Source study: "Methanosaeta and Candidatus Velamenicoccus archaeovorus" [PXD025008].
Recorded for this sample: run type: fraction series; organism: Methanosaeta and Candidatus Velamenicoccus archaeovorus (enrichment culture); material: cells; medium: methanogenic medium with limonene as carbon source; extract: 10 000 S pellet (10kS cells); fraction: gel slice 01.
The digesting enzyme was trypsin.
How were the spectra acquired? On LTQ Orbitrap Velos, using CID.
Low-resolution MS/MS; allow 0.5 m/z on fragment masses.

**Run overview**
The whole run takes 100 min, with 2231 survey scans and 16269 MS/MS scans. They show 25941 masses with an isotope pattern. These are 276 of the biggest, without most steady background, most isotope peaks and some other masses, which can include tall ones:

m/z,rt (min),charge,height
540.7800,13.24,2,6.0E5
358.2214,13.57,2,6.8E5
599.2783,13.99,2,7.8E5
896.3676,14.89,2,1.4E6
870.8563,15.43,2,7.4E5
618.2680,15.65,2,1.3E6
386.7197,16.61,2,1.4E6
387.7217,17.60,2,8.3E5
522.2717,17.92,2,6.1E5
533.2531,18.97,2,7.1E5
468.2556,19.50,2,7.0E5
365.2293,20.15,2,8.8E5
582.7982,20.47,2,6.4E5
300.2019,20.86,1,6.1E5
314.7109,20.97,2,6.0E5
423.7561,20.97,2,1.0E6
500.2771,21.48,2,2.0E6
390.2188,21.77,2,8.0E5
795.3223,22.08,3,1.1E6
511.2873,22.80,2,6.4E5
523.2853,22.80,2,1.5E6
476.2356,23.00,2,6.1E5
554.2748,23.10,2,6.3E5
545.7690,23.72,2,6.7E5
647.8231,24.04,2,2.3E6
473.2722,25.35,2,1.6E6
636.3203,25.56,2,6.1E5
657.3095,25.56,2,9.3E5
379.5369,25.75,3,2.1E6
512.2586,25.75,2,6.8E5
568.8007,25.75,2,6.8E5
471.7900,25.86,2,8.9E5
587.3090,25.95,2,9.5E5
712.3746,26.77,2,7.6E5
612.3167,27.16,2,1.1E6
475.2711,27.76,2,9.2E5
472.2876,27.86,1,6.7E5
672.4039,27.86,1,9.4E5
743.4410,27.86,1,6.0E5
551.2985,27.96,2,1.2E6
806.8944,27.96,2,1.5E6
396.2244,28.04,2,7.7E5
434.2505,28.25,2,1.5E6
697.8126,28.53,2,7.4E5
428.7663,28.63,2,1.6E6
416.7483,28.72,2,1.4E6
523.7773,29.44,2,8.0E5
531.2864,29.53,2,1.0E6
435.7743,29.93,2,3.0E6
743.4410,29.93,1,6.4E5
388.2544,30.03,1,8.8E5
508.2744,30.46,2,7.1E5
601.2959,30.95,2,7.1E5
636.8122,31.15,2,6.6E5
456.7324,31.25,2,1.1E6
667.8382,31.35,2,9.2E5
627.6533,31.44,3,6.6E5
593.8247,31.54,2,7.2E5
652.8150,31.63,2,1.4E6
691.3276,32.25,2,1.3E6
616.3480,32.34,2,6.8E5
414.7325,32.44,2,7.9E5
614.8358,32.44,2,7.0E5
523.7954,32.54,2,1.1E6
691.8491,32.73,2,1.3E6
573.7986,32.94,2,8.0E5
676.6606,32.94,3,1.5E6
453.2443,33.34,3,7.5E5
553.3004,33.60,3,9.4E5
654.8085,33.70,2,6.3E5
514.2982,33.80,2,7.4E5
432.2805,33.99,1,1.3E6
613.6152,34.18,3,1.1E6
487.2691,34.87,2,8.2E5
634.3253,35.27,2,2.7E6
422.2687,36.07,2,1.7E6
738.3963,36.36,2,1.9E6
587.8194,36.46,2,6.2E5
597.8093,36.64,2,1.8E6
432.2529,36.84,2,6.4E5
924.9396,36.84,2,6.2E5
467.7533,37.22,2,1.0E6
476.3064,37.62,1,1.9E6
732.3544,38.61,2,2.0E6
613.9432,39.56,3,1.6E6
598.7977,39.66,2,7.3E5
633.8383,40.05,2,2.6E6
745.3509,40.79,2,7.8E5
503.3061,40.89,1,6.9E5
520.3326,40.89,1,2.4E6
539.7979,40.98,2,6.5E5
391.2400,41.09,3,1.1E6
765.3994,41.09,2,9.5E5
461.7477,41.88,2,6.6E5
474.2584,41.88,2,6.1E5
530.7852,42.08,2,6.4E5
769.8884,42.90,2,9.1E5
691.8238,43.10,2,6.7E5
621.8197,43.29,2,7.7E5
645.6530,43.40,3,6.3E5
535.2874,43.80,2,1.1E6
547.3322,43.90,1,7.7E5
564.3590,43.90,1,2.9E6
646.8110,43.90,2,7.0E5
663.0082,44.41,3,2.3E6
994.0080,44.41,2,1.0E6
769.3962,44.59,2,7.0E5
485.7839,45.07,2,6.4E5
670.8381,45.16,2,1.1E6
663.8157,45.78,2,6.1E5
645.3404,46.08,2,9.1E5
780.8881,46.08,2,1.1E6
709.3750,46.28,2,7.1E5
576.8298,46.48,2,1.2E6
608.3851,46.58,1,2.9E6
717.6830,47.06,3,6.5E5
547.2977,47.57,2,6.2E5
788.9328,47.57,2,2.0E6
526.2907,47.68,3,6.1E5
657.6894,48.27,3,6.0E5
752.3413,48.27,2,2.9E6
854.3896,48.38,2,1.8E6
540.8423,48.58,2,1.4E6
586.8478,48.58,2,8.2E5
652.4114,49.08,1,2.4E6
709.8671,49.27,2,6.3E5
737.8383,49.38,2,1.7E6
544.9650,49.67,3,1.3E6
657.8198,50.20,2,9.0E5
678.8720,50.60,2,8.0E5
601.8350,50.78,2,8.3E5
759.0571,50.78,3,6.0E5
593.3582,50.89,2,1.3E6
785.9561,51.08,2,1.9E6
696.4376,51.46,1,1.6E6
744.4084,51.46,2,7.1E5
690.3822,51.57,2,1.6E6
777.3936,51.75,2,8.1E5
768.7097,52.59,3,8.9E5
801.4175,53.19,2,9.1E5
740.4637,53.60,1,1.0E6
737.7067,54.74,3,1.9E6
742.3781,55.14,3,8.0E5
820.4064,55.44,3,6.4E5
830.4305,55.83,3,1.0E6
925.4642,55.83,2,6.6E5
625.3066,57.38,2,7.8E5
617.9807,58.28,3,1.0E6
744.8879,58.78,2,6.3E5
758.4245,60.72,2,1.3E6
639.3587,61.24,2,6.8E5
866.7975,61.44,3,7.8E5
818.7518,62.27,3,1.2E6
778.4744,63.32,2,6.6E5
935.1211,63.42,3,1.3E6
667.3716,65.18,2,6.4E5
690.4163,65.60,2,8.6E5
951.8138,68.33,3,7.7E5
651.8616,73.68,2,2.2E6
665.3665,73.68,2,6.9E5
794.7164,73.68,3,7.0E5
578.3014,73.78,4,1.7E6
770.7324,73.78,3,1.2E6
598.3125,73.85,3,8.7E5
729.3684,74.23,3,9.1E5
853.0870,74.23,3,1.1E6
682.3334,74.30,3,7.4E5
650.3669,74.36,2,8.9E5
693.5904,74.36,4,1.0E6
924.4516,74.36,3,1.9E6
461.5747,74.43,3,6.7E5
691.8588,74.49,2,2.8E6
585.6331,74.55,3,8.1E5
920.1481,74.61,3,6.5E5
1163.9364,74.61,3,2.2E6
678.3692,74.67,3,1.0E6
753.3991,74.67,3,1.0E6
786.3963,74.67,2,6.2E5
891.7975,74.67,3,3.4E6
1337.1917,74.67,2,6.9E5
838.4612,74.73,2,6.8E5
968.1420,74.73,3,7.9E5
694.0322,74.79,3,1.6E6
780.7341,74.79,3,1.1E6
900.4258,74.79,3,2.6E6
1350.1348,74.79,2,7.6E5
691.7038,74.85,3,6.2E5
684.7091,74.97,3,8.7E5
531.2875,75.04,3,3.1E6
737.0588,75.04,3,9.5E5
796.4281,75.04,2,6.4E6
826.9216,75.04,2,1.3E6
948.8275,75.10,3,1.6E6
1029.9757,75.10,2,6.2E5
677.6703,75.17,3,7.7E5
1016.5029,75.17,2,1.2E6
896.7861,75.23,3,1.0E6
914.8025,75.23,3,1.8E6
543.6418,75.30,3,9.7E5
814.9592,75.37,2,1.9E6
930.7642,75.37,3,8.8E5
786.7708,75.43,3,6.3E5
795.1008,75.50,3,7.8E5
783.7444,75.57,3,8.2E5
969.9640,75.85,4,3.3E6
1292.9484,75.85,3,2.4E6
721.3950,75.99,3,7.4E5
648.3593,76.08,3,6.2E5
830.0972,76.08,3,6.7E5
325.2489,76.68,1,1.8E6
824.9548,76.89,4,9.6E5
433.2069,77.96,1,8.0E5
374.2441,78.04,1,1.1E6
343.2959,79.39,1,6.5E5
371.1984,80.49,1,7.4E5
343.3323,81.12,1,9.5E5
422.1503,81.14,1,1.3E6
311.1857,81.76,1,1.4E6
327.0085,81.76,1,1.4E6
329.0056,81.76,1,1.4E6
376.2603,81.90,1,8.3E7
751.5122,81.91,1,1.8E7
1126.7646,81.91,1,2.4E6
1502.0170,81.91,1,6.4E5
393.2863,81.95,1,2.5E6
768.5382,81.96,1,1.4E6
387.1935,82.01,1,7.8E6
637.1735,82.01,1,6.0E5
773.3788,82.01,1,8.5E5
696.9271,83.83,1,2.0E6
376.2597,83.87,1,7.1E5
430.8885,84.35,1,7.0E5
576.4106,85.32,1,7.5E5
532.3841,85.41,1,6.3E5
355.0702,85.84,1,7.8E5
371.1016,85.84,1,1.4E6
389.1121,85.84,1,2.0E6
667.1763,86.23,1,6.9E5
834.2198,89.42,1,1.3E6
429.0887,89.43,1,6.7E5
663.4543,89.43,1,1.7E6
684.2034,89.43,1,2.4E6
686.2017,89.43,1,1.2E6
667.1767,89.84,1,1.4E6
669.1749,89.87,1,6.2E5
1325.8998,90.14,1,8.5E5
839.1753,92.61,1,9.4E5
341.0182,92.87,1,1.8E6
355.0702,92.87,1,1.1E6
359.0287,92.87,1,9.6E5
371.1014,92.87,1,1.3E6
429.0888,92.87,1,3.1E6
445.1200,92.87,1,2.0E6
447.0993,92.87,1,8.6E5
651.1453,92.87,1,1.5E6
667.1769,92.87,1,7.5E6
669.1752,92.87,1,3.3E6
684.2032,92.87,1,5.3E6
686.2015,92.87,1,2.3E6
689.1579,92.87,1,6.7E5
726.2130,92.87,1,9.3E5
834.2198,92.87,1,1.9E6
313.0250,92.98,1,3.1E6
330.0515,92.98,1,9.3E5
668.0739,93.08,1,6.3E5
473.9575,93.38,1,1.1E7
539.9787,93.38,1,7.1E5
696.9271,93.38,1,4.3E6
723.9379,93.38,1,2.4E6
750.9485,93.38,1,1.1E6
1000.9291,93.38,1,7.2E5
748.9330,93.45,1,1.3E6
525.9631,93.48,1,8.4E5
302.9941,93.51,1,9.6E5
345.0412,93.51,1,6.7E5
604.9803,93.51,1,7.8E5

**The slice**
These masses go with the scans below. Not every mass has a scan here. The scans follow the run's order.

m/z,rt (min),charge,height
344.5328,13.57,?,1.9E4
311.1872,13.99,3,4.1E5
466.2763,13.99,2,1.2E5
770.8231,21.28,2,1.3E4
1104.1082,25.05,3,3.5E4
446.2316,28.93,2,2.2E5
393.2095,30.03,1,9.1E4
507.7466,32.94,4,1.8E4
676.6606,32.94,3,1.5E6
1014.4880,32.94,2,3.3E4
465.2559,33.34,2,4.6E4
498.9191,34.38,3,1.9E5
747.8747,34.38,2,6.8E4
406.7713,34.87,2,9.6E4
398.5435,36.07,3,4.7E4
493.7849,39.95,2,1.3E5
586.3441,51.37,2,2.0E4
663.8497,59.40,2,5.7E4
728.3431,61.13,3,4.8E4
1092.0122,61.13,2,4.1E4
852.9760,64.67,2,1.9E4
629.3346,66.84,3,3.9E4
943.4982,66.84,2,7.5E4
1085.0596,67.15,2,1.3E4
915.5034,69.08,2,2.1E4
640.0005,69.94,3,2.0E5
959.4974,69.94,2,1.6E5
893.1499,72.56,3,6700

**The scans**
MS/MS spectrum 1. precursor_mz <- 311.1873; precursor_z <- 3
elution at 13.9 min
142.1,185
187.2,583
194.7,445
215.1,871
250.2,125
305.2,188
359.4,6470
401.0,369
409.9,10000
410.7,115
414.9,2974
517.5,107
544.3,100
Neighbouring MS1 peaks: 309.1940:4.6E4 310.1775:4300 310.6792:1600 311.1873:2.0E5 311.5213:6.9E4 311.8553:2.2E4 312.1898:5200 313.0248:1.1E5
Peptide: ITAEEIKK
Certainty: 99%
Identified fragments:
409.9 → y7++
359.4 → y6++
414.9 → b4+
215.1 → b2+
187.2 → a2+
194.7 → y3++
401.0 → y7-H2O++
544.3 → b5+

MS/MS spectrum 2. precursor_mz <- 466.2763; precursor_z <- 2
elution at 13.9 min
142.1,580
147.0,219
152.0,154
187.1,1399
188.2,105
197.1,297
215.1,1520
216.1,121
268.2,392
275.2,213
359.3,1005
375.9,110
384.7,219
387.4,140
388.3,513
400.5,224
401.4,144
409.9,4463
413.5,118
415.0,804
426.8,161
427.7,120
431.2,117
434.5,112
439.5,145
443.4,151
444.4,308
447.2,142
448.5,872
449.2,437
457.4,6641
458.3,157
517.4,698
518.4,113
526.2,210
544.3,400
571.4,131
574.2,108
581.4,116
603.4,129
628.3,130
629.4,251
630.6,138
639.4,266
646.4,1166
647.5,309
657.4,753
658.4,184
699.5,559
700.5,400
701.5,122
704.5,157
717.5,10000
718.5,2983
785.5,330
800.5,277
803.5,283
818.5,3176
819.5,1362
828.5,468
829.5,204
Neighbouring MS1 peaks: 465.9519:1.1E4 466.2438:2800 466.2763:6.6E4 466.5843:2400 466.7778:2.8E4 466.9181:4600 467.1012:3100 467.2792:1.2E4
Same neutral mass as scan 1, at another charge and at about the same time. Shared peaks include scan 1's b2+, b5+, y6++ and y7++.
Peptide: ITAEEIKK
Certainty: 99%
Identified fragments:
717.5 → y6+
457.4 → precursor-H2O++
409.9 → y7++
818.5 → y7+
718.5 → y6+ iso1
215.1 → b2+
187.1 → a2+
819.5 → y7+ iso1
646.4 → y5+
359.3 → y6++
657.4 → b6+
517.4 → y4+
699.5 → y6-H2O+
388.3 → y3+
544.3 → b5+
268.2 → b3-H2O+
785.5 → b7+
647.5 → y5+ iso1
197.1 → b2-H2O+
800.5 → y7-H2O+
639.4 → b6-H2O+
147.0 → y1+
275.2 → y2+
526.2 → b5-H2O+
658.4 → b6+ iso1
518.4 → y4+ iso1

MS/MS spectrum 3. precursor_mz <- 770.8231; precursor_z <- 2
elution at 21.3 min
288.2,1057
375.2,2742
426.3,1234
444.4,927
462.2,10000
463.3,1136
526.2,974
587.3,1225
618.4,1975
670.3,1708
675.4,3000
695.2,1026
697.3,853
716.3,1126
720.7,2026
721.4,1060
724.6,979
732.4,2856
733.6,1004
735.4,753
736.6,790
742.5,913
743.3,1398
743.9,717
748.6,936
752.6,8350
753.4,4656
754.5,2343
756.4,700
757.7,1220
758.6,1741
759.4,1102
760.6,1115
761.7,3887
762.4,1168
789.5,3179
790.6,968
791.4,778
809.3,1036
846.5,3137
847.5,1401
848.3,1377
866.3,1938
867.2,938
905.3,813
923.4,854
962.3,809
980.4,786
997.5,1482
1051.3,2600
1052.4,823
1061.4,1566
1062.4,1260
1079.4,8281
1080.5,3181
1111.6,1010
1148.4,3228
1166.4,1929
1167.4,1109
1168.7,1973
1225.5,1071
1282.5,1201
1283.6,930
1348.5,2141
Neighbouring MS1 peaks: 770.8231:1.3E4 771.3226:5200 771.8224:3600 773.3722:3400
Peptide: no peptide assigned

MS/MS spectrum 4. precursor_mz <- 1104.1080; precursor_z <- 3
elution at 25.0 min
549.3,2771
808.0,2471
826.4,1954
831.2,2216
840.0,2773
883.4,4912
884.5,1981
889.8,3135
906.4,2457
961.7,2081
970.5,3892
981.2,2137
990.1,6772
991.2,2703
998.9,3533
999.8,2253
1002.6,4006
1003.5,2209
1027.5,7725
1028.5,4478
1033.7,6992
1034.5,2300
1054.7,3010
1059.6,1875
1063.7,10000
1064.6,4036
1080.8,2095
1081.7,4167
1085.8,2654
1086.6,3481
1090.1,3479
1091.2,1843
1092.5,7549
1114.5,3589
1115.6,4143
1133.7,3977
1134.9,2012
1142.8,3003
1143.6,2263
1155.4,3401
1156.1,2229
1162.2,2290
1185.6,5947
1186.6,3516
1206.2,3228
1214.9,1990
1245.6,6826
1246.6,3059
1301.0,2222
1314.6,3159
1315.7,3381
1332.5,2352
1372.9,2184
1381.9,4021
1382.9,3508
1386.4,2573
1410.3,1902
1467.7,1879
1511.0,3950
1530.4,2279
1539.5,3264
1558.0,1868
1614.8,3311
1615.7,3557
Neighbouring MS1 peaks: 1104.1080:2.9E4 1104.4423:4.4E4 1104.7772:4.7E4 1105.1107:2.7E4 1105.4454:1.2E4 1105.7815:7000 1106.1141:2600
Peptide: unassigned

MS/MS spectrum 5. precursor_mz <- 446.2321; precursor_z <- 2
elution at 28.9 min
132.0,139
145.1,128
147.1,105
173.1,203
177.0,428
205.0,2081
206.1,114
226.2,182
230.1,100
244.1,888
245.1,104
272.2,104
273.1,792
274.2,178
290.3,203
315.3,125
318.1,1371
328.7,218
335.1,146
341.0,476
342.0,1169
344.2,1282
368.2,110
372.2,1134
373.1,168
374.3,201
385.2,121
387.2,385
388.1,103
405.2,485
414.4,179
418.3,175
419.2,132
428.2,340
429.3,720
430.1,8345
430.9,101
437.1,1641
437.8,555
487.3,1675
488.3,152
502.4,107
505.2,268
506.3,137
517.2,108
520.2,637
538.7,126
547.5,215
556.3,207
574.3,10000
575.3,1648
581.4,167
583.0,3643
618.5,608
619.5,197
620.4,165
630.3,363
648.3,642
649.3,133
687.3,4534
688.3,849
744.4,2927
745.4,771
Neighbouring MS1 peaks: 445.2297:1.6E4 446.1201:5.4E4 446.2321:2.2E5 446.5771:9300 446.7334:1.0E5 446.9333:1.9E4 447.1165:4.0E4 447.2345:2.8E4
Peptide: FGISDGAPK
Certainty: 99%
Identified fragments:
574.3 → y6+
687.3 → y7+
744.4 → y8+
205.0 → b2+
487.3 → y5+
575.3 → y6+ iso1
437.1 → precursor-H2O++
318.1 → b3+
344.2 → y7++
372.2 → y4+
244.1 → y2+
688.3 → y7+ iso1
648.3 → b7+
520.2 → b5+
405.2 → b4+
177.0 → a2+
387.2 → b4-H2O+
630.3 → b7-H2O+
556.3 → y6-H2O+
290.3 → a3+
373.1 → y4+ iso1
488.3 → y5+ iso1
649.3 → b7+ iso1
388.1 → b4-H2O+ iso1

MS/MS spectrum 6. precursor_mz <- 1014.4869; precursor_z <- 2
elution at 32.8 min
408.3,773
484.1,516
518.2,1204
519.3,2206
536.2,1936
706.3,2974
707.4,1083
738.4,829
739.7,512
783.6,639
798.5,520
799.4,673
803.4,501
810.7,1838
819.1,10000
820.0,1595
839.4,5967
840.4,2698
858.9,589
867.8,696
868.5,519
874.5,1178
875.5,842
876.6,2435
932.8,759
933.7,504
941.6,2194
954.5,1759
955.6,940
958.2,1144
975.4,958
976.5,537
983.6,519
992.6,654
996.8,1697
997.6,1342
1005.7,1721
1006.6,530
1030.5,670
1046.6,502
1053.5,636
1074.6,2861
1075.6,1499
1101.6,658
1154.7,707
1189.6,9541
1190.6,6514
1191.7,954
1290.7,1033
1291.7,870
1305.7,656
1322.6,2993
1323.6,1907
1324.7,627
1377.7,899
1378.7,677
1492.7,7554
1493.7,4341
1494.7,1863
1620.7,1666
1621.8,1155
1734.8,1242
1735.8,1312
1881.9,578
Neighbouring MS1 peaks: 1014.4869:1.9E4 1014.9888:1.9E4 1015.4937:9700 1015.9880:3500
Peptide: IYDASRPATVDTSDQNFK
Certainty: 99%
Identified fragments:
819.1 → y15++
1189.6 → b11+
1492.7 → b14+
1190.6 → b11+ iso1
839.4 → y7+
1493.7 → b14+ iso1
1322.6 → y12+
706.3 → b6+
1074.6 → b10+
840.4 → y7+ iso1
876.6 → y16++
519.3 → y4-NH3+
941.6 → b17++
536.2 → y4+
1323.6 → y12+ iso1
954.5 → y8+
1005.7 → precursor-H2O++
1620.7 → b15+
1075.6 → b10+ iso1
1735.8 → b16+ iso1
1734.8 → b16+
518.2 → y4-H2O+ or y9-H2O++
874.5 → b8+
1621.8 → b15+ iso1
958.2 → y17++
707.4 → b6+ iso1
1290.7 → b12+
975.4 → b9+
955.6 → y8+ iso1
1377.7 → b13+
1291.7 → b12+ iso1
875.5 → b8+ iso1
738.4 → y6+
408.3 → y3+
1154.7 → y10+
1378.7 → b13+ iso1
1305.7 → y12-NH3+
783.6 → y14++
1053.5 → y9+
1881.9 → b17+
976.5 → b9+ iso1
739.7 → y13++
1046.6 → a10+
803.4 → b7+

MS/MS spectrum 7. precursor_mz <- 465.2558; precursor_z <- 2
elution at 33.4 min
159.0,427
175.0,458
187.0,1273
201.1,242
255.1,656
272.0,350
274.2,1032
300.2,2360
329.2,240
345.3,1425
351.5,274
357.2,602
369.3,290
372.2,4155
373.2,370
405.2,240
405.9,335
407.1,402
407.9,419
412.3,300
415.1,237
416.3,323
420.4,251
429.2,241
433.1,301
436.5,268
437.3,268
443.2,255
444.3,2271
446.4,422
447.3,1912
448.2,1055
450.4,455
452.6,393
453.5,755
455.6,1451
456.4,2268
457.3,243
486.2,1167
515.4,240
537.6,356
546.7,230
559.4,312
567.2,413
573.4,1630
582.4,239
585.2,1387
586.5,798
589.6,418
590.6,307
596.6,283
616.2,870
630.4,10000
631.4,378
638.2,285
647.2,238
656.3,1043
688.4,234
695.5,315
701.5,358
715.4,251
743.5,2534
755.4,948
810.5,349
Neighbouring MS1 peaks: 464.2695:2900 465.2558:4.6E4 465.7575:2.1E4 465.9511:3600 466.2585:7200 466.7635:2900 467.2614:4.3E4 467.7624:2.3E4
Peptide: DALGEVAVR
Certainty: 99%
Identified fragments:
630.4 → y6+
372.2 → y7++
743.5 → y7+
300.2 → b3+
444.3 → y4+
456.4 → precursor-H2O++
573.4 → y5+
345.3 → y3+
585.2 → b6+
187.0 → b2+
486.2 → b5+
656.3 → b7+
274.2 → y2+
755.4 → b8+
357.2 → b4+
175.0 → y1+
159.0 → a2+
631.4 → y6+ iso1

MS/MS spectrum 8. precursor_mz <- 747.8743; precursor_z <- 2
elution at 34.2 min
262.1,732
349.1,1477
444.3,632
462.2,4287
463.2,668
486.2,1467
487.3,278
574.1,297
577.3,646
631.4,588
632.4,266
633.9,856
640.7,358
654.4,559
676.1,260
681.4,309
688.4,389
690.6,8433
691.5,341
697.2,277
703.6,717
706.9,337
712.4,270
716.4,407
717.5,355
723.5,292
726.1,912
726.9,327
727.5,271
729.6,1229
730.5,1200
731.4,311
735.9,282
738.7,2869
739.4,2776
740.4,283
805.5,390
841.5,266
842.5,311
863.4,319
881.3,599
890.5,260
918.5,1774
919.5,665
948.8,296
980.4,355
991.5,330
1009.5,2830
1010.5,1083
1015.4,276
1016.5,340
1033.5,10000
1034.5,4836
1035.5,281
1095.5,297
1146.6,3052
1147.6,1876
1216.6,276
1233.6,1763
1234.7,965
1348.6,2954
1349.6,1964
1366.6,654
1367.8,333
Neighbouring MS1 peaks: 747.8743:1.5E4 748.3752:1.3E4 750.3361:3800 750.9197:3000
Peptide: DITRPATYDISDK
Certainty: 99%
Identified fragments:
1033.5 → b9+
690.6 → y12++
1034.5 → b9+ iso1
462.2 → y4+
1146.6 → b10+
1348.6 → b12+
738.7 → precursor-H2O++
1009.5 → y9+
1349.6 → b12+ iso1
918.5 → b8+
1233.6 → b11+
349.1 → y3+
486.2 → b4+
1010.5 → y9+ iso1
1234.7 → b11+ iso1
633.9 → y11++
262.1 → y2+
463.2 → y4+ iso1
919.5 → b8+ iso1
577.3 → y5+
444.3 → y4-H2O+
654.4 → b6+
1016.5 → b9-NH3+
991.5 → y9-H2O+
487.3 → b4+ iso1
1216.6 → b11-NH3+
727.5 → a7+
841.5 → y7+
890.5 → a8+

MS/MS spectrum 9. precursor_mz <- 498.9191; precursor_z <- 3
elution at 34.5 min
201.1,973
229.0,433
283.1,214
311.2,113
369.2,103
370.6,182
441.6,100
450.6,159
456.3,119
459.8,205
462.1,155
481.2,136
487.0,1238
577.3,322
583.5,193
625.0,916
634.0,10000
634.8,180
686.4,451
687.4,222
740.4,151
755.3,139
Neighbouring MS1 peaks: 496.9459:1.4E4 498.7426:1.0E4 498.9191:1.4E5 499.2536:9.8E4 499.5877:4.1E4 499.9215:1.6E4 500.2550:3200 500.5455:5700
Peptide: DITRPATYDISDK
Certainty: 90%
Identified fragments:
634.0 → y11++
201.1 → a2+
625.0 → y11-H2O++
229.0 → b2+
577.3 → y5+
459.8 → b8++
755.3 → b7+

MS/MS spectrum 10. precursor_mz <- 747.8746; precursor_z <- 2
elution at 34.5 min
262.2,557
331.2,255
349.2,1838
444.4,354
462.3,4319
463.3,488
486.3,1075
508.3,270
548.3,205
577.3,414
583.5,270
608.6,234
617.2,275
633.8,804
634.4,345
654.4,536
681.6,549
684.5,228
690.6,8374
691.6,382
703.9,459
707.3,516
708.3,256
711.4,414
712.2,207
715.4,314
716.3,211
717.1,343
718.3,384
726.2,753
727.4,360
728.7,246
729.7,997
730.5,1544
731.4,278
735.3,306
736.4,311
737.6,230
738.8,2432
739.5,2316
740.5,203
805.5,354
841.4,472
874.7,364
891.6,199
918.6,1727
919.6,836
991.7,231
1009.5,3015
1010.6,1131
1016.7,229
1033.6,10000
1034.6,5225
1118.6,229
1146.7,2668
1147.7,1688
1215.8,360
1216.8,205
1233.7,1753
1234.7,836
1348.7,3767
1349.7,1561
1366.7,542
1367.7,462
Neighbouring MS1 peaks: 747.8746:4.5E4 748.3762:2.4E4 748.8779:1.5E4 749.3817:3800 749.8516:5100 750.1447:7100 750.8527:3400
The same precursor as scan 8 and at about the same time. Recurring here: that scan's y2+, y3+, y4+, y5+, y7+, y9+, y11++ and y12++.
Peptide: DITRPATYDISDK
Certainty: 99%
Identified fragments:
1033.6 → b9+
690.6 → y12++
1034.6 → b9+ iso1
462.3 → y4+
1348.7 → b12+
1009.5 → y9+
1146.7 → b10+
738.8 → precursor-H2O++
349.2 → y3+
1233.7 → b11+
918.6 → b8+
1147.7 → b10+ iso1
1349.7 → b12+ iso1
1010.6 → y9+ iso1
486.3 → b4+
919.6 → b8+ iso1
1234.7 → b11+ iso1
633.8 → y11++
262.2 → y2+
654.4 → b6+
463.3 → y4+ iso1
841.4 → y7+
577.3 → y5+
1215.8 → b11-H2O+
444.4 → y4-H2O+
331.2 → y3-H2O+
1118.6 → a10+
1016.7 → b9-NH3+

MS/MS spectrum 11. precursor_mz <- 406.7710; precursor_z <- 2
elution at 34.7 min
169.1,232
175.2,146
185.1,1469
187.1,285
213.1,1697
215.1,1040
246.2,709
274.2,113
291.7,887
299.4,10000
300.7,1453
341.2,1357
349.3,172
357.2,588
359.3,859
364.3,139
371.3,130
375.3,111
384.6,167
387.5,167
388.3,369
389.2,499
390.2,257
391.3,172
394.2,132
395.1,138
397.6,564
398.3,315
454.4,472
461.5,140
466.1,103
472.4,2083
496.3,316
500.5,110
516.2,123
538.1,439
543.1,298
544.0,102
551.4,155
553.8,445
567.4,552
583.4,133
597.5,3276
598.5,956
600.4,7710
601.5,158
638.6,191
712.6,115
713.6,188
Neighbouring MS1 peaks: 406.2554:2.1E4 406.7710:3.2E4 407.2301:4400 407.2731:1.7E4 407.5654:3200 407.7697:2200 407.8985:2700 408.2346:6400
Peptide: VIQILAR
Certainty: 99%
Identified fragments:
600.4 → y5+
472.4 → y4+
213.1 → b2+
185.1 → a2+
300.7 → y5++
341.2 → b3+
359.3 → y3+
246.2 → y2+
567.4 → b5+
454.4 → b4+
601.5 → y5+ iso1

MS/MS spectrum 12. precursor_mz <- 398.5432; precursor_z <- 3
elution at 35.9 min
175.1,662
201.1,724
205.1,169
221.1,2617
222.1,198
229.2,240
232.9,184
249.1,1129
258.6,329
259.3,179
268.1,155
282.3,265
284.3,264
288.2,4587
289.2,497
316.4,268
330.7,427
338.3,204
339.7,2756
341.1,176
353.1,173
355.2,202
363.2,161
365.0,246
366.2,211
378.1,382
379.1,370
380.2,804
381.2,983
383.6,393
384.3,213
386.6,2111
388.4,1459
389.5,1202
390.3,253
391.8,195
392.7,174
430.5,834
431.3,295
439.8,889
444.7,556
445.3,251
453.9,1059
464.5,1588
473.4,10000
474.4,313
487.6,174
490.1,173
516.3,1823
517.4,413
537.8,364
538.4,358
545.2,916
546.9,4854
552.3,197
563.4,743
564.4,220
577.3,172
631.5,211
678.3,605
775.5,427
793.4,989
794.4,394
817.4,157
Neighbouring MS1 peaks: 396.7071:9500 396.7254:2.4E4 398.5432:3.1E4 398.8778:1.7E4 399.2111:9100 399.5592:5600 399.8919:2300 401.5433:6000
Peptide: TFKDADDLIR
Certainty: 99%
Identified fragments:
473.4 → y8++
546.9 → y9++
288.2 → y2+
339.7 → b6++
221.1 → a2+
516.3 → y4+
464.5 → y8-H2O++
388.4 → b7-H2O++
249.1 → b2+
453.9 → b8++
793.4 → b7+
545.2 → b5-H2O+
563.4 → b5+
201.1 → y3++
175.1 → y1+
678.3 → b6+
517.4 → y4+ iso1
794.4 → b7+ iso1
282.3 → b5++
564.4 → b5+ iso1
384.3 → y3-NH3+
631.5 → y5+
817.4 → y7+

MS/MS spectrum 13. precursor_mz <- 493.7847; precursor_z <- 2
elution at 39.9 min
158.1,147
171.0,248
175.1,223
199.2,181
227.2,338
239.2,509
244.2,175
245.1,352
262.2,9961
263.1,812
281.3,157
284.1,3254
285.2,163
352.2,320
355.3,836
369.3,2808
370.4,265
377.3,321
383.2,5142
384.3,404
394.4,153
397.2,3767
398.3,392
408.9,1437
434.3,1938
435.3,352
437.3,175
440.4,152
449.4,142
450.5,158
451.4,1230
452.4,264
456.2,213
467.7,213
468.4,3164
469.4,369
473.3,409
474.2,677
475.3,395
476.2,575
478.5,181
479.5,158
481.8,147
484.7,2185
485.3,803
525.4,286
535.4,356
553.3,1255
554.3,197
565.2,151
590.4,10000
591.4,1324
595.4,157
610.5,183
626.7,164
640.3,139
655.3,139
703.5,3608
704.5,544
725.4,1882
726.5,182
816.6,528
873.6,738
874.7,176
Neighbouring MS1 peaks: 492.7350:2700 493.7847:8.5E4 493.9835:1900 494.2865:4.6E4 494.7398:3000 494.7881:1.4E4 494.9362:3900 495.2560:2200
Peptide: IGLLVGGDSR
Certainty: 99%
Identified fragments:
590.4 → y6+
262.2 → y2+
397.2 → b4+
703.5 → y7+
284.1 → b3+
369.3 → a4+
484.7 → precursor-H2O++
434.3 → y4+
725.4 → b8+
408.9 → y8++
591.4 → y6+ iso1
553.3 → b6+
873.6 → y9+
474.2 → y5-NH3+
704.5 → y7+ iso1
816.6 → y8+
473.3 → y5-H2O+
398.3 → b4+ iso1
535.4 → b6-H2O+
245.1 → y2-NH3+
435.3 → y4+ iso1
377.3 → y3+
352.2 → y7++
525.4 → a6+
171.0 → b2+
175.1 → y1+
554.3 → b6+ iso1
726.5 → b8+ iso1
874.7 → y9+ iso1

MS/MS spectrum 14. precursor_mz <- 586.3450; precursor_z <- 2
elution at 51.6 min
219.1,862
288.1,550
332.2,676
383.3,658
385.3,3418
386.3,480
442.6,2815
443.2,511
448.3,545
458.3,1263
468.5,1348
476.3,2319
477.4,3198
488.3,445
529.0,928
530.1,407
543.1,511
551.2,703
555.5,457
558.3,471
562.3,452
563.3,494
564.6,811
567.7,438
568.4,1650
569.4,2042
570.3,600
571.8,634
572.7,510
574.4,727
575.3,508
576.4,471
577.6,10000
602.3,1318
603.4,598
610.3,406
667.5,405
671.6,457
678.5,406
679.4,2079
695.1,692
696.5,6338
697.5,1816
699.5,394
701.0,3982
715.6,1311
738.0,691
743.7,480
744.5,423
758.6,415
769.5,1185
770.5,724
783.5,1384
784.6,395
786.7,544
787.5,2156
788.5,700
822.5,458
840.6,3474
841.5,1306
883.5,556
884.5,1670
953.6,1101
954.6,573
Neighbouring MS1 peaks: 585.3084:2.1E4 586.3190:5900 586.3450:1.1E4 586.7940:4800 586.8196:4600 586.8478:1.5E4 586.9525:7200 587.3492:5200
Peptide: AFLGSPTIPLR
Certainty: 99%
Identified fragments:
577.6 → precursor-H2O++
696.5 → y6+
840.6 → y8+
385.3 → y3+
477.4 → y9++
476.3 → b5+
787.5 → b8+
679.4 → y6-NH3+
697.5 → y6+ iso1
884.5 → b9+
783.5 → y7+
468.5 → y9-H2O++
841.5 → y8+ iso1
458.3 → b5-H2O+
769.5 → b8-H2O+
953.6 → y9+
219.1 → b2+
770.5 → b8-H2O+ iso1
788.5 → b8+ iso1
332.2 → b3+
954.6 → y9+ iso1
288.1 → y2+
448.3 → a5+
386.3 → y3+ iso1
822.5 → y8-H2O+
678.5 → y6-H2O+
784.6 → y7+ iso1

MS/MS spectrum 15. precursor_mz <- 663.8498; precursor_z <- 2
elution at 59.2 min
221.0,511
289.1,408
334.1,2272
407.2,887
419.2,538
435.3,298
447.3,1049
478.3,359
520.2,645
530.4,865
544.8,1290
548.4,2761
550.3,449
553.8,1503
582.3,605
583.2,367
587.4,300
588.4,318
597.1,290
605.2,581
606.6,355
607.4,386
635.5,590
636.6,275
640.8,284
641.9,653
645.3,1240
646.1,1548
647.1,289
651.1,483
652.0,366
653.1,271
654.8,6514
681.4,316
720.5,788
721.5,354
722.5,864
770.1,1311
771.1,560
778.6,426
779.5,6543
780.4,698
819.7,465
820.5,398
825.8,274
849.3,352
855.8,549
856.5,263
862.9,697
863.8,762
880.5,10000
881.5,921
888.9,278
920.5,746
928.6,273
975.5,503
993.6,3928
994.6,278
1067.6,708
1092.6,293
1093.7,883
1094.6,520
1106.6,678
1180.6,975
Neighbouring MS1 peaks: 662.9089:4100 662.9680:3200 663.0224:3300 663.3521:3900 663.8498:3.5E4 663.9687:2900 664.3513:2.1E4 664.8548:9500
Peptide: GYLLTGDEAFLK
Certainty: 99%
Identified fragments:
880.5 → y8+
779.5 → y7+
654.8 → precursor-H2O++
993.6 → y9+
548.4 → b5+
334.1 → b3+
553.8 → y10++
544.8 → y10-H2O++
447.3 → b4+
1180.6 → b11+
881.5 → y8+ iso1
407.2 → y3+
530.4 → b5-H2O+
722.5 → y6+
720.5 → b7+
920.5 → b9+
1067.6 → b10+
780.4 → y7+ iso1
1106.6 → y10+
635.5 → y11++
605.2 → b6+
419.2 → a4+
221.0 → b2+
975.5 → y9-H2O+
607.4 → y5+
478.3 → y4+
721.5 → b7+ iso1
849.3 → b8+
587.4 → b6-H2O+
994.6 → y9+ iso1

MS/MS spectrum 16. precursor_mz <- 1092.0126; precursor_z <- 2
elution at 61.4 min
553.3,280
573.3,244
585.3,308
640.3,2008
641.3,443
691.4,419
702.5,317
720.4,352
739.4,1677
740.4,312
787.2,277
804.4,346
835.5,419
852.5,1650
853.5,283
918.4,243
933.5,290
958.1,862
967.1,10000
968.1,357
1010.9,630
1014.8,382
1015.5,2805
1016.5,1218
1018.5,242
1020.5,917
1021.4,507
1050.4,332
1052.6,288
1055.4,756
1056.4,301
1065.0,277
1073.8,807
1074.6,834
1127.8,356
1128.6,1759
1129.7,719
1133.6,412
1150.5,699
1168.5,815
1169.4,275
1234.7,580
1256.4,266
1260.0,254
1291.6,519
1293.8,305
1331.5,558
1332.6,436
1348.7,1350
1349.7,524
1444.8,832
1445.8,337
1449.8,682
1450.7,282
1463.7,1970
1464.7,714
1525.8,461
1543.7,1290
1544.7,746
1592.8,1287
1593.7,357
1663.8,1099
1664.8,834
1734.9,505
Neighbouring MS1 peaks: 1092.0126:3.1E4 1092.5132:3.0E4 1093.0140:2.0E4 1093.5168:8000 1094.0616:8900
Peptide: EDTFLQSQTLSELSNDAER
Certainty: 90%
Identified fragments:
1020.5 → y9+
1449.8 → y13+
1234.7 → y11+
1021.4 → y9+ iso1
691.4 → y6+
1133.6 → y10+
1050.4 → b9+
933.5 → y8+
1450.7 → y13+ iso1

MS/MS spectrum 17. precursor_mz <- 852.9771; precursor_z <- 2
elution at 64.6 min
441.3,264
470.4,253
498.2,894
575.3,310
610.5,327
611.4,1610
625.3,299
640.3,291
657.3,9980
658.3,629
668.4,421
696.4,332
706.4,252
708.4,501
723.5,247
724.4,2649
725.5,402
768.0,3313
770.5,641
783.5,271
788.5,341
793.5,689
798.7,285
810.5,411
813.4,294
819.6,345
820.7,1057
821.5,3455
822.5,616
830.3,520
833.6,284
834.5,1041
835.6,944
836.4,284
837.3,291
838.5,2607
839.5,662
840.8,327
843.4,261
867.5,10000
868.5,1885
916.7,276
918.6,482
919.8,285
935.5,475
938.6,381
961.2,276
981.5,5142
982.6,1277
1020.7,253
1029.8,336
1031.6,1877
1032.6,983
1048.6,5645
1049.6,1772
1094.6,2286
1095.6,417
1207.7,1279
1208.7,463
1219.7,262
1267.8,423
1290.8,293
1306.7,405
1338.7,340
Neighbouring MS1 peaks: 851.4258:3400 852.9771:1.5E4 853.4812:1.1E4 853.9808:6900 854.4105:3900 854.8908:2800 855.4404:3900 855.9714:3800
Peptide: GLPMVILNPIPGQEAR
Certainty: 99%
Identified fragments:
867.5 → y8+
657.3 → y6+
1048.6 → b10+
981.5 → y9+
821.5 → b8-NH3+
768.0 → y14++
724.4 → b7+
838.5 → b8+
1094.6 → y10+
868.5 → y8+ iso1
1031.6 → b10-NH3+
1049.6 → b10+ iso1
611.4 → b6+
1207.7 → y11+
982.6 → y9+ iso1
1032.6 → b10-NH3+ iso1
498.2 → b5+
839.5 → b8+ iso1
770.5 → y7+
658.3 → y6+ iso1
822.5 → b8-NH3+ iso1
935.5 → b9+
1208.7 → y11+ iso1
1095.6 → y10+ iso1
810.5 → a8+
1306.7 → y12+
725.5 → b7+ iso1
696.4 → a7+
640.3 → y6-NH3+
706.4 → b7-H2O+

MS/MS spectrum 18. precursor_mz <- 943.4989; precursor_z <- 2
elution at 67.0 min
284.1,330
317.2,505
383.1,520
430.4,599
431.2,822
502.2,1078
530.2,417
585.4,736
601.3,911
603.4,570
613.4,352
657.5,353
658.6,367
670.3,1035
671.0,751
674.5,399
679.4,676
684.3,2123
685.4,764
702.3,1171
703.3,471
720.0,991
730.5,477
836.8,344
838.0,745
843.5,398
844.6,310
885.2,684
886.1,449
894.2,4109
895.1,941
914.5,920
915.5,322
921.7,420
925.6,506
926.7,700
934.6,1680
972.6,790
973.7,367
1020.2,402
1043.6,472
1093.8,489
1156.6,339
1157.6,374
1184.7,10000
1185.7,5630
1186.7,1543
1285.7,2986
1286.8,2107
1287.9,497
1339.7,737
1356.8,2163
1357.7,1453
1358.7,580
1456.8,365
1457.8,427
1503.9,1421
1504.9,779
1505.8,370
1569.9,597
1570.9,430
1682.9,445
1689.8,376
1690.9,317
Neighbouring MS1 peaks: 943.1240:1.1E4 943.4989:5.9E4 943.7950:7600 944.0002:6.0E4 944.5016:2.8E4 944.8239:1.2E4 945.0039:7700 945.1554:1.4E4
Peptide: VPGEFATPDEINSVILGK
Certainty: 99%
Identified fragments:
1184.7 → y11+
1185.7 → y11+ iso1
894.2 → y17++
1285.7 → y12+
1356.8 → y13+
684.3 → b7-H2O+
1286.8 → y12+ iso1
934.6 → precursor-H2O++
1357.7 → b13+
1503.9 → y14+
702.3 → b7+
502.2 → a5+
914.5 → b9+
601.3 → b6+
972.6 → y9+
1504.9 → y14+ iso1
685.4 → b7-H2O+ iso1
430.4 → y4+
1569.9 → b15+
1358.7 → b13+ iso1
383.1 → b4+
317.2 → y3+
730.5 → y7+
1043.6 → b10+
703.3 → b7+ iso1
1682.9 → b16+
1570.9 → b15+ iso1
530.2 → b5+
674.5 → a7+
843.5 → y8+
1689.8 → y16+
973.7 → y9+ iso1
1456.8 → b14+
1156.6 → b11+
915.5 → b9+ iso1
1690.9 → y16+ iso1

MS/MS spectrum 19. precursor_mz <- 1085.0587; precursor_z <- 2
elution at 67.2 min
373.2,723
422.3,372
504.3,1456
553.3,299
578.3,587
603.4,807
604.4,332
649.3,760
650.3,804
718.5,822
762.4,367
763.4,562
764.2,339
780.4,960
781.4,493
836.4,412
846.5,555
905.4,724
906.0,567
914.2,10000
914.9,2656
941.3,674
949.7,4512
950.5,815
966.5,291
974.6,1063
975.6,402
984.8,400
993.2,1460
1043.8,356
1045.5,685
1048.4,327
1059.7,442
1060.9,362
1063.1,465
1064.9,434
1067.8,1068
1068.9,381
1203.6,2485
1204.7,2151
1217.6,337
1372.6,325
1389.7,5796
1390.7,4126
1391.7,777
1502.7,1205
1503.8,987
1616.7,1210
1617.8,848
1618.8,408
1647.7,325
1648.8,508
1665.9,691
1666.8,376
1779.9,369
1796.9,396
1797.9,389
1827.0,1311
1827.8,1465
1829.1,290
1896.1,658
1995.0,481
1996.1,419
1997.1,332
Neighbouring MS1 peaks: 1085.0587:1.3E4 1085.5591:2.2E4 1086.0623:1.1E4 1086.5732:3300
Peptide: AISAPINIWNDQQDVMVVR
Certainty: 99%
Identified fragments:
914.2 → y15++
1389.7 → y11+
949.7 → y16++
1390.7 → y11+ iso1
1203.6 → y10+
1204.7 → y10+ iso1
1827.8 → y15+ iso1
993.2 → y17++
504.3 → y4+
1827.0 → y15+
1616.7 → y13+
1502.7 → y12+
974.6 → y8+
1503.8 → y12+ iso1
780.4 → b8+
1617.8 → y13+ iso1
718.5 → y6+
603.4 → y5+
650.3 → b7-NH3+
649.3 → b7-H2O+
373.2 → y3+
1665.9 → b15+
1896.1 → b17+
763.4 → b8-NH3+
846.5 → y7+
1648.8 → b15-NH3+
781.4 → b8+ iso1
1995.0 → b18+
1996.1 → b18+ iso1
975.6 → y8+ iso1
1796.9 → b16+
1797.9 → b16+ iso1
1666.8 → b15+ iso1
422.3 → b5-H2O+
1779.9 → b16-NH3+
762.4 → b8-H2O+
764.2 → b8-NH3+ iso1
604.4 → y5+ iso1
1647.7 → b15-H2O+
1372.6 → y11-NH3+
553.3 → b6+
966.5 → b9+

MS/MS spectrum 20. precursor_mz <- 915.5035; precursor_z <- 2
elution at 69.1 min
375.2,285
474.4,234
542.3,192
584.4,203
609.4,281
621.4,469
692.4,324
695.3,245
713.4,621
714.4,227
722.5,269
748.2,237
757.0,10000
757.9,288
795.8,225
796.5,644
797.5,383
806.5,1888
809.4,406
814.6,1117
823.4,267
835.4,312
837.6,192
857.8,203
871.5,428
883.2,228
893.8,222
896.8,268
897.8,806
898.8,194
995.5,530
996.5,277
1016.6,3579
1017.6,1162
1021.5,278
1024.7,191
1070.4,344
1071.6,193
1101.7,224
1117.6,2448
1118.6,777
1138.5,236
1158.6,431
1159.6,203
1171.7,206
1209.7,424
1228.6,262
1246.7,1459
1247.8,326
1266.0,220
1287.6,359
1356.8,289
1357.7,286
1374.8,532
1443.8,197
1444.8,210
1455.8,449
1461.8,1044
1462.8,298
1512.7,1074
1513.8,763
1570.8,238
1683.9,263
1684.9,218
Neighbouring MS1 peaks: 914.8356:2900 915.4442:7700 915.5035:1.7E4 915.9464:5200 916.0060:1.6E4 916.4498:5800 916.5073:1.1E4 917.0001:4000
Peptide: IAALSQETPLNAFVDIK
Certainty: 99%
Identified fragments:
1016.6 → y9+
1117.6 → y10+
806.5 → y7+
1246.7 → y11+
1017.6 → y9+ iso1
814.6 → b8+
1461.8 → y13+
1118.6 → y10+ iso1
796.5 → b8-H2O+
713.4 → b7+
1374.8 → y12+
621.4 → y5+
1455.8 → b14+
1209.7 → b12+
1247.8 → y11+ iso1
692.4 → y6+
1462.8 → y13+ iso1
375.2 → y3+
1683.9 → b16+
1228.6 → y11-H2O+
695.3 → b7-H2O+
1570.8 → b15+
1138.5 → b11+
474.4 → y4+
714.4 → b7+ iso1
1684.9 → b16+ iso1
1444.8 → y13-NH3+
584.4 → b6+
1443.8 → y13-H2O+
1024.7 → b10+

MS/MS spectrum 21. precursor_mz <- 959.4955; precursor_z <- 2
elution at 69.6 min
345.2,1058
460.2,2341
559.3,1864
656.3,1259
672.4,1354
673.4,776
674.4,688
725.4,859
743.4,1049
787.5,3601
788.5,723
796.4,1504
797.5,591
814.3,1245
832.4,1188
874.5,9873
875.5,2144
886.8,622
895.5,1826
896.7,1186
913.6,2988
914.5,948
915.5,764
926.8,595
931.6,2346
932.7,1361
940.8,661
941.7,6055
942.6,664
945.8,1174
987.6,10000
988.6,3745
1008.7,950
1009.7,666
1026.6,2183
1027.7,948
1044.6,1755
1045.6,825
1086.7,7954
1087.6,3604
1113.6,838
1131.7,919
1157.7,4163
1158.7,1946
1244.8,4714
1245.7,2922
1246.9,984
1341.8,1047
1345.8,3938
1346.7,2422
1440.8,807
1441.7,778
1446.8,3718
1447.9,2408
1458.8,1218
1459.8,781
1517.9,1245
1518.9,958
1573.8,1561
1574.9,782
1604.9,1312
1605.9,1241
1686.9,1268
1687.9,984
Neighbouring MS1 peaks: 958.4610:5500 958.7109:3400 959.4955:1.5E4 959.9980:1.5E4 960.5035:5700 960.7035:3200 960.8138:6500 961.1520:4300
Peptide: GAGQSATTSAVISDIVDLGR
Certainty: 99%
Identified fragments:
987.6 → y9+
874.5 → y8+
1086.7 → y10+
1244.8 → y12+
1157.7 → y11+
1345.8 → y13+
988.6 → y9+ iso1
1446.8 → y14+
1087.6 → y10+ iso1
787.5 → y7+
913.6 → b11-H2O+
1245.7 → y12+ iso1
1346.7 → y13+ iso1
1447.9 → y14+ iso1
931.6 → b11+
460.2 → y4+
1026.6 → b12-H2O+
875.5 → y8+ iso1
1158.7 → y11+ iso1
559.3 → y5+
895.5 → y18++
1044.6 → b12+
1573.8 → b17+
932.7 → b11+ iso1
672.4 → y6+
1604.9 → y16+
1686.9 → b18+
656.3 → b8-H2O+
1517.9 → y15+
1605.9 → y16+ iso1
1458.8 → b16+
832.4 → b10+
345.2 → y3+
743.4 → b9-H2O+
1341.8 → b15-H2O+
1687.9 → b18+ iso1
1518.9 → y15+ iso1
1027.7 → b12-H2O+ iso1
1131.7 → b13+
1113.6 → b13-H2O+
1045.6 → b12+ iso1
1440.8 → b16-H2O+
1574.9 → b17+ iso1
1459.8 → b16+ iso1
788.5 → y7+ iso1
674.4 → b8+

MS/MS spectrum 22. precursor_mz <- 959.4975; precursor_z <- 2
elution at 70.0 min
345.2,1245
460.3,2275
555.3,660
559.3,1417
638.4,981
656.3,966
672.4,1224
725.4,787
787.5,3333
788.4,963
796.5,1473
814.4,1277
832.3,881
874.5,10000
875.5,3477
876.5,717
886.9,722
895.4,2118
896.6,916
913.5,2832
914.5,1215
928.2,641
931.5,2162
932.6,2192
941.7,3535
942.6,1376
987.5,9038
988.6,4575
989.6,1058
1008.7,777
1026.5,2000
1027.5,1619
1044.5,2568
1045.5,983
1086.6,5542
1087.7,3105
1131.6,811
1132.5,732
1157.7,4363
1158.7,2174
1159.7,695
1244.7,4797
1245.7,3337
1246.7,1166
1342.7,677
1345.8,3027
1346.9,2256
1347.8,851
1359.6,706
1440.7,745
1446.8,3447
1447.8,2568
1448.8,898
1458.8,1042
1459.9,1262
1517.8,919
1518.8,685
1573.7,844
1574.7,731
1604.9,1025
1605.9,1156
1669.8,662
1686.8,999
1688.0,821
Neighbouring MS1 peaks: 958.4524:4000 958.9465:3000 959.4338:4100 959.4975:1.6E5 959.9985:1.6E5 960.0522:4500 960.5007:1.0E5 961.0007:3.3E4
Same precursor as scan 21 and at about the same time. The peaks in common include that scan's y10+, y11+, y12+, y13+, y14+, y15+, y16+ and y18++.
Peptide: GAGQSATTSAVISDIVDLGR
Certainty: 99%
Identified fragments:
874.5 → y8+
987.5 → y9+
1086.6 → y10+
1244.7 → y12+
988.6 → y9+ iso1
1157.7 → y11+
875.5 → y8+ iso1
1446.8 → y14+
1245.7 → y12+ iso1
787.5 → y7+
1087.7 → y10+ iso1
1345.8 → y13+
913.5 → b11-H2O+
1044.5 → b12+
1447.8 → y14+ iso1
460.3 → y4+
1346.9 → y13+ iso1
1158.7 → y11+ iso1
931.5 → b11+
895.4 → y18++
1026.5 → b12-H2O+
559.3 → y5+
814.4 → b10-H2O+
345.2 → y3+
672.4 → y6+
914.5 → b11-H2O+ iso1
1246.7 → b14+
1605.9 → y16+ iso1
1458.8 → b16+
1604.9 → y16+
1686.8 → b18+
1045.5 → b12+ iso1
656.3 → b8-H2O+
788.4 → y7+ iso1
1517.8 → y15+
832.3 → b10+
1573.7 → b17+
1688.0 → b18+ iso1
1131.6 → b13+
1440.7 → b16-H2O+
1132.5 → b13+ iso1
1574.7 → b17+ iso1
1359.6 → b15+
1518.8 → y15+ iso1
1342.7 → b15-NH3+
1669.8 → b18-NH3+
555.3 → b7-H2O+

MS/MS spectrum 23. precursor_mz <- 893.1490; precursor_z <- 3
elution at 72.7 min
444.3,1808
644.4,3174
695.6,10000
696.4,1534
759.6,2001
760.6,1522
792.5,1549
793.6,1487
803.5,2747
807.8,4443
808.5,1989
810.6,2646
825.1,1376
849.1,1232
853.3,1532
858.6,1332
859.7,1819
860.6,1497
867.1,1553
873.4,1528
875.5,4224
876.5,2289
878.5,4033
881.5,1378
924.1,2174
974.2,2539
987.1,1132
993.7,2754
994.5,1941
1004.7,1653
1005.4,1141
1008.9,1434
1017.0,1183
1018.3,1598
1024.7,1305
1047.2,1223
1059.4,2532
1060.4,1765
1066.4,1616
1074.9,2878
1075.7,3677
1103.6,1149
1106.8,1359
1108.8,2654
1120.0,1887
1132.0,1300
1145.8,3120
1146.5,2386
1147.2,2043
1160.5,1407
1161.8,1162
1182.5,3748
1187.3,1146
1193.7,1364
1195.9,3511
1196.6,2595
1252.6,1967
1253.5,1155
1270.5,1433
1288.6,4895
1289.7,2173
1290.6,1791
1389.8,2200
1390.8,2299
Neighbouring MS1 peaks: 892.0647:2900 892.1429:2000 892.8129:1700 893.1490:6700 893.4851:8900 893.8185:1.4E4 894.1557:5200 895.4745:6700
Peptide: NTVTITTTQVTGAPVSIDSFSLGVIR
Certainty: 99%
Identified fragments:
695.6 → y13++
1288.6 → b13+
878.5 → y8+
1182.5 → y23++
1195.9 → b24++
644.4 → y6+
1145.8 → b23++
993.7 → y9+
1108.8 → b22-H2O++
974.2 → y19++
1390.8 → y13+ iso1
1389.8 → y13+
1289.7 → b13+ iso1
759.6 → y15++
994.5 → y9+ iso1
859.7 → y17++
444.3 → y4+
1160.5 → b11+
1193.7 → y11+
1106.8 → y10+
1024.7 → y20++
1132.0 → y22++

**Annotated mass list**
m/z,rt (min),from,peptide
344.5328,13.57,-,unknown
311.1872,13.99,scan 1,ITAEEIKK
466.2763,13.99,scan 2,ITAEEIKK
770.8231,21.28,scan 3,unknown
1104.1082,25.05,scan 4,unknown
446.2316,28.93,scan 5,FGISDGAPK
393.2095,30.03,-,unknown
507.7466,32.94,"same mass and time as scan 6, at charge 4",IYDASRPATVDTSDQNFK
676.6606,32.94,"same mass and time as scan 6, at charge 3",IYDASRPATVDTSDQNFK
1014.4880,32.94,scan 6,IYDASRPATVDTSDQNFK
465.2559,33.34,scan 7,DALGEVAVR
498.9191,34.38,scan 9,DITRPATYDISDK
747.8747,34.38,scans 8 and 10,DITRPATYDISDK
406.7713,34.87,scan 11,VIQILAR
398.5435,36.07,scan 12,TFKDADDLIR
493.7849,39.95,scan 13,IGLLVGGDSR
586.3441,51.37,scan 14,AFLGSPTIPLR
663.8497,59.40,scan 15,GYLLTGDEAFLK
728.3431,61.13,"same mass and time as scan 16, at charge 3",EDTFLQSQTLSELSNDAER
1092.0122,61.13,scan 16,EDTFLQSQTLSELSNDAER
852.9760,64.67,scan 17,GLPMVILNPIPGQEAR
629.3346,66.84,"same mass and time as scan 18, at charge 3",VPGEFATPDEINSVILGK
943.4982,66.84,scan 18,VPGEFATPDEINSVILGK
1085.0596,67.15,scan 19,AISAPINIWNDQQDVMVVR
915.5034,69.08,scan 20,IAALSQETPLNAFVDIK
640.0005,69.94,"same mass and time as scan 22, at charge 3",GAGQSATTSAVISDIVDLGR
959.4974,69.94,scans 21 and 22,GAGQSATTSAVISDIVDLGR
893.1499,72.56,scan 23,NTVTITTTQVTGAPVSIDSFSLGVIR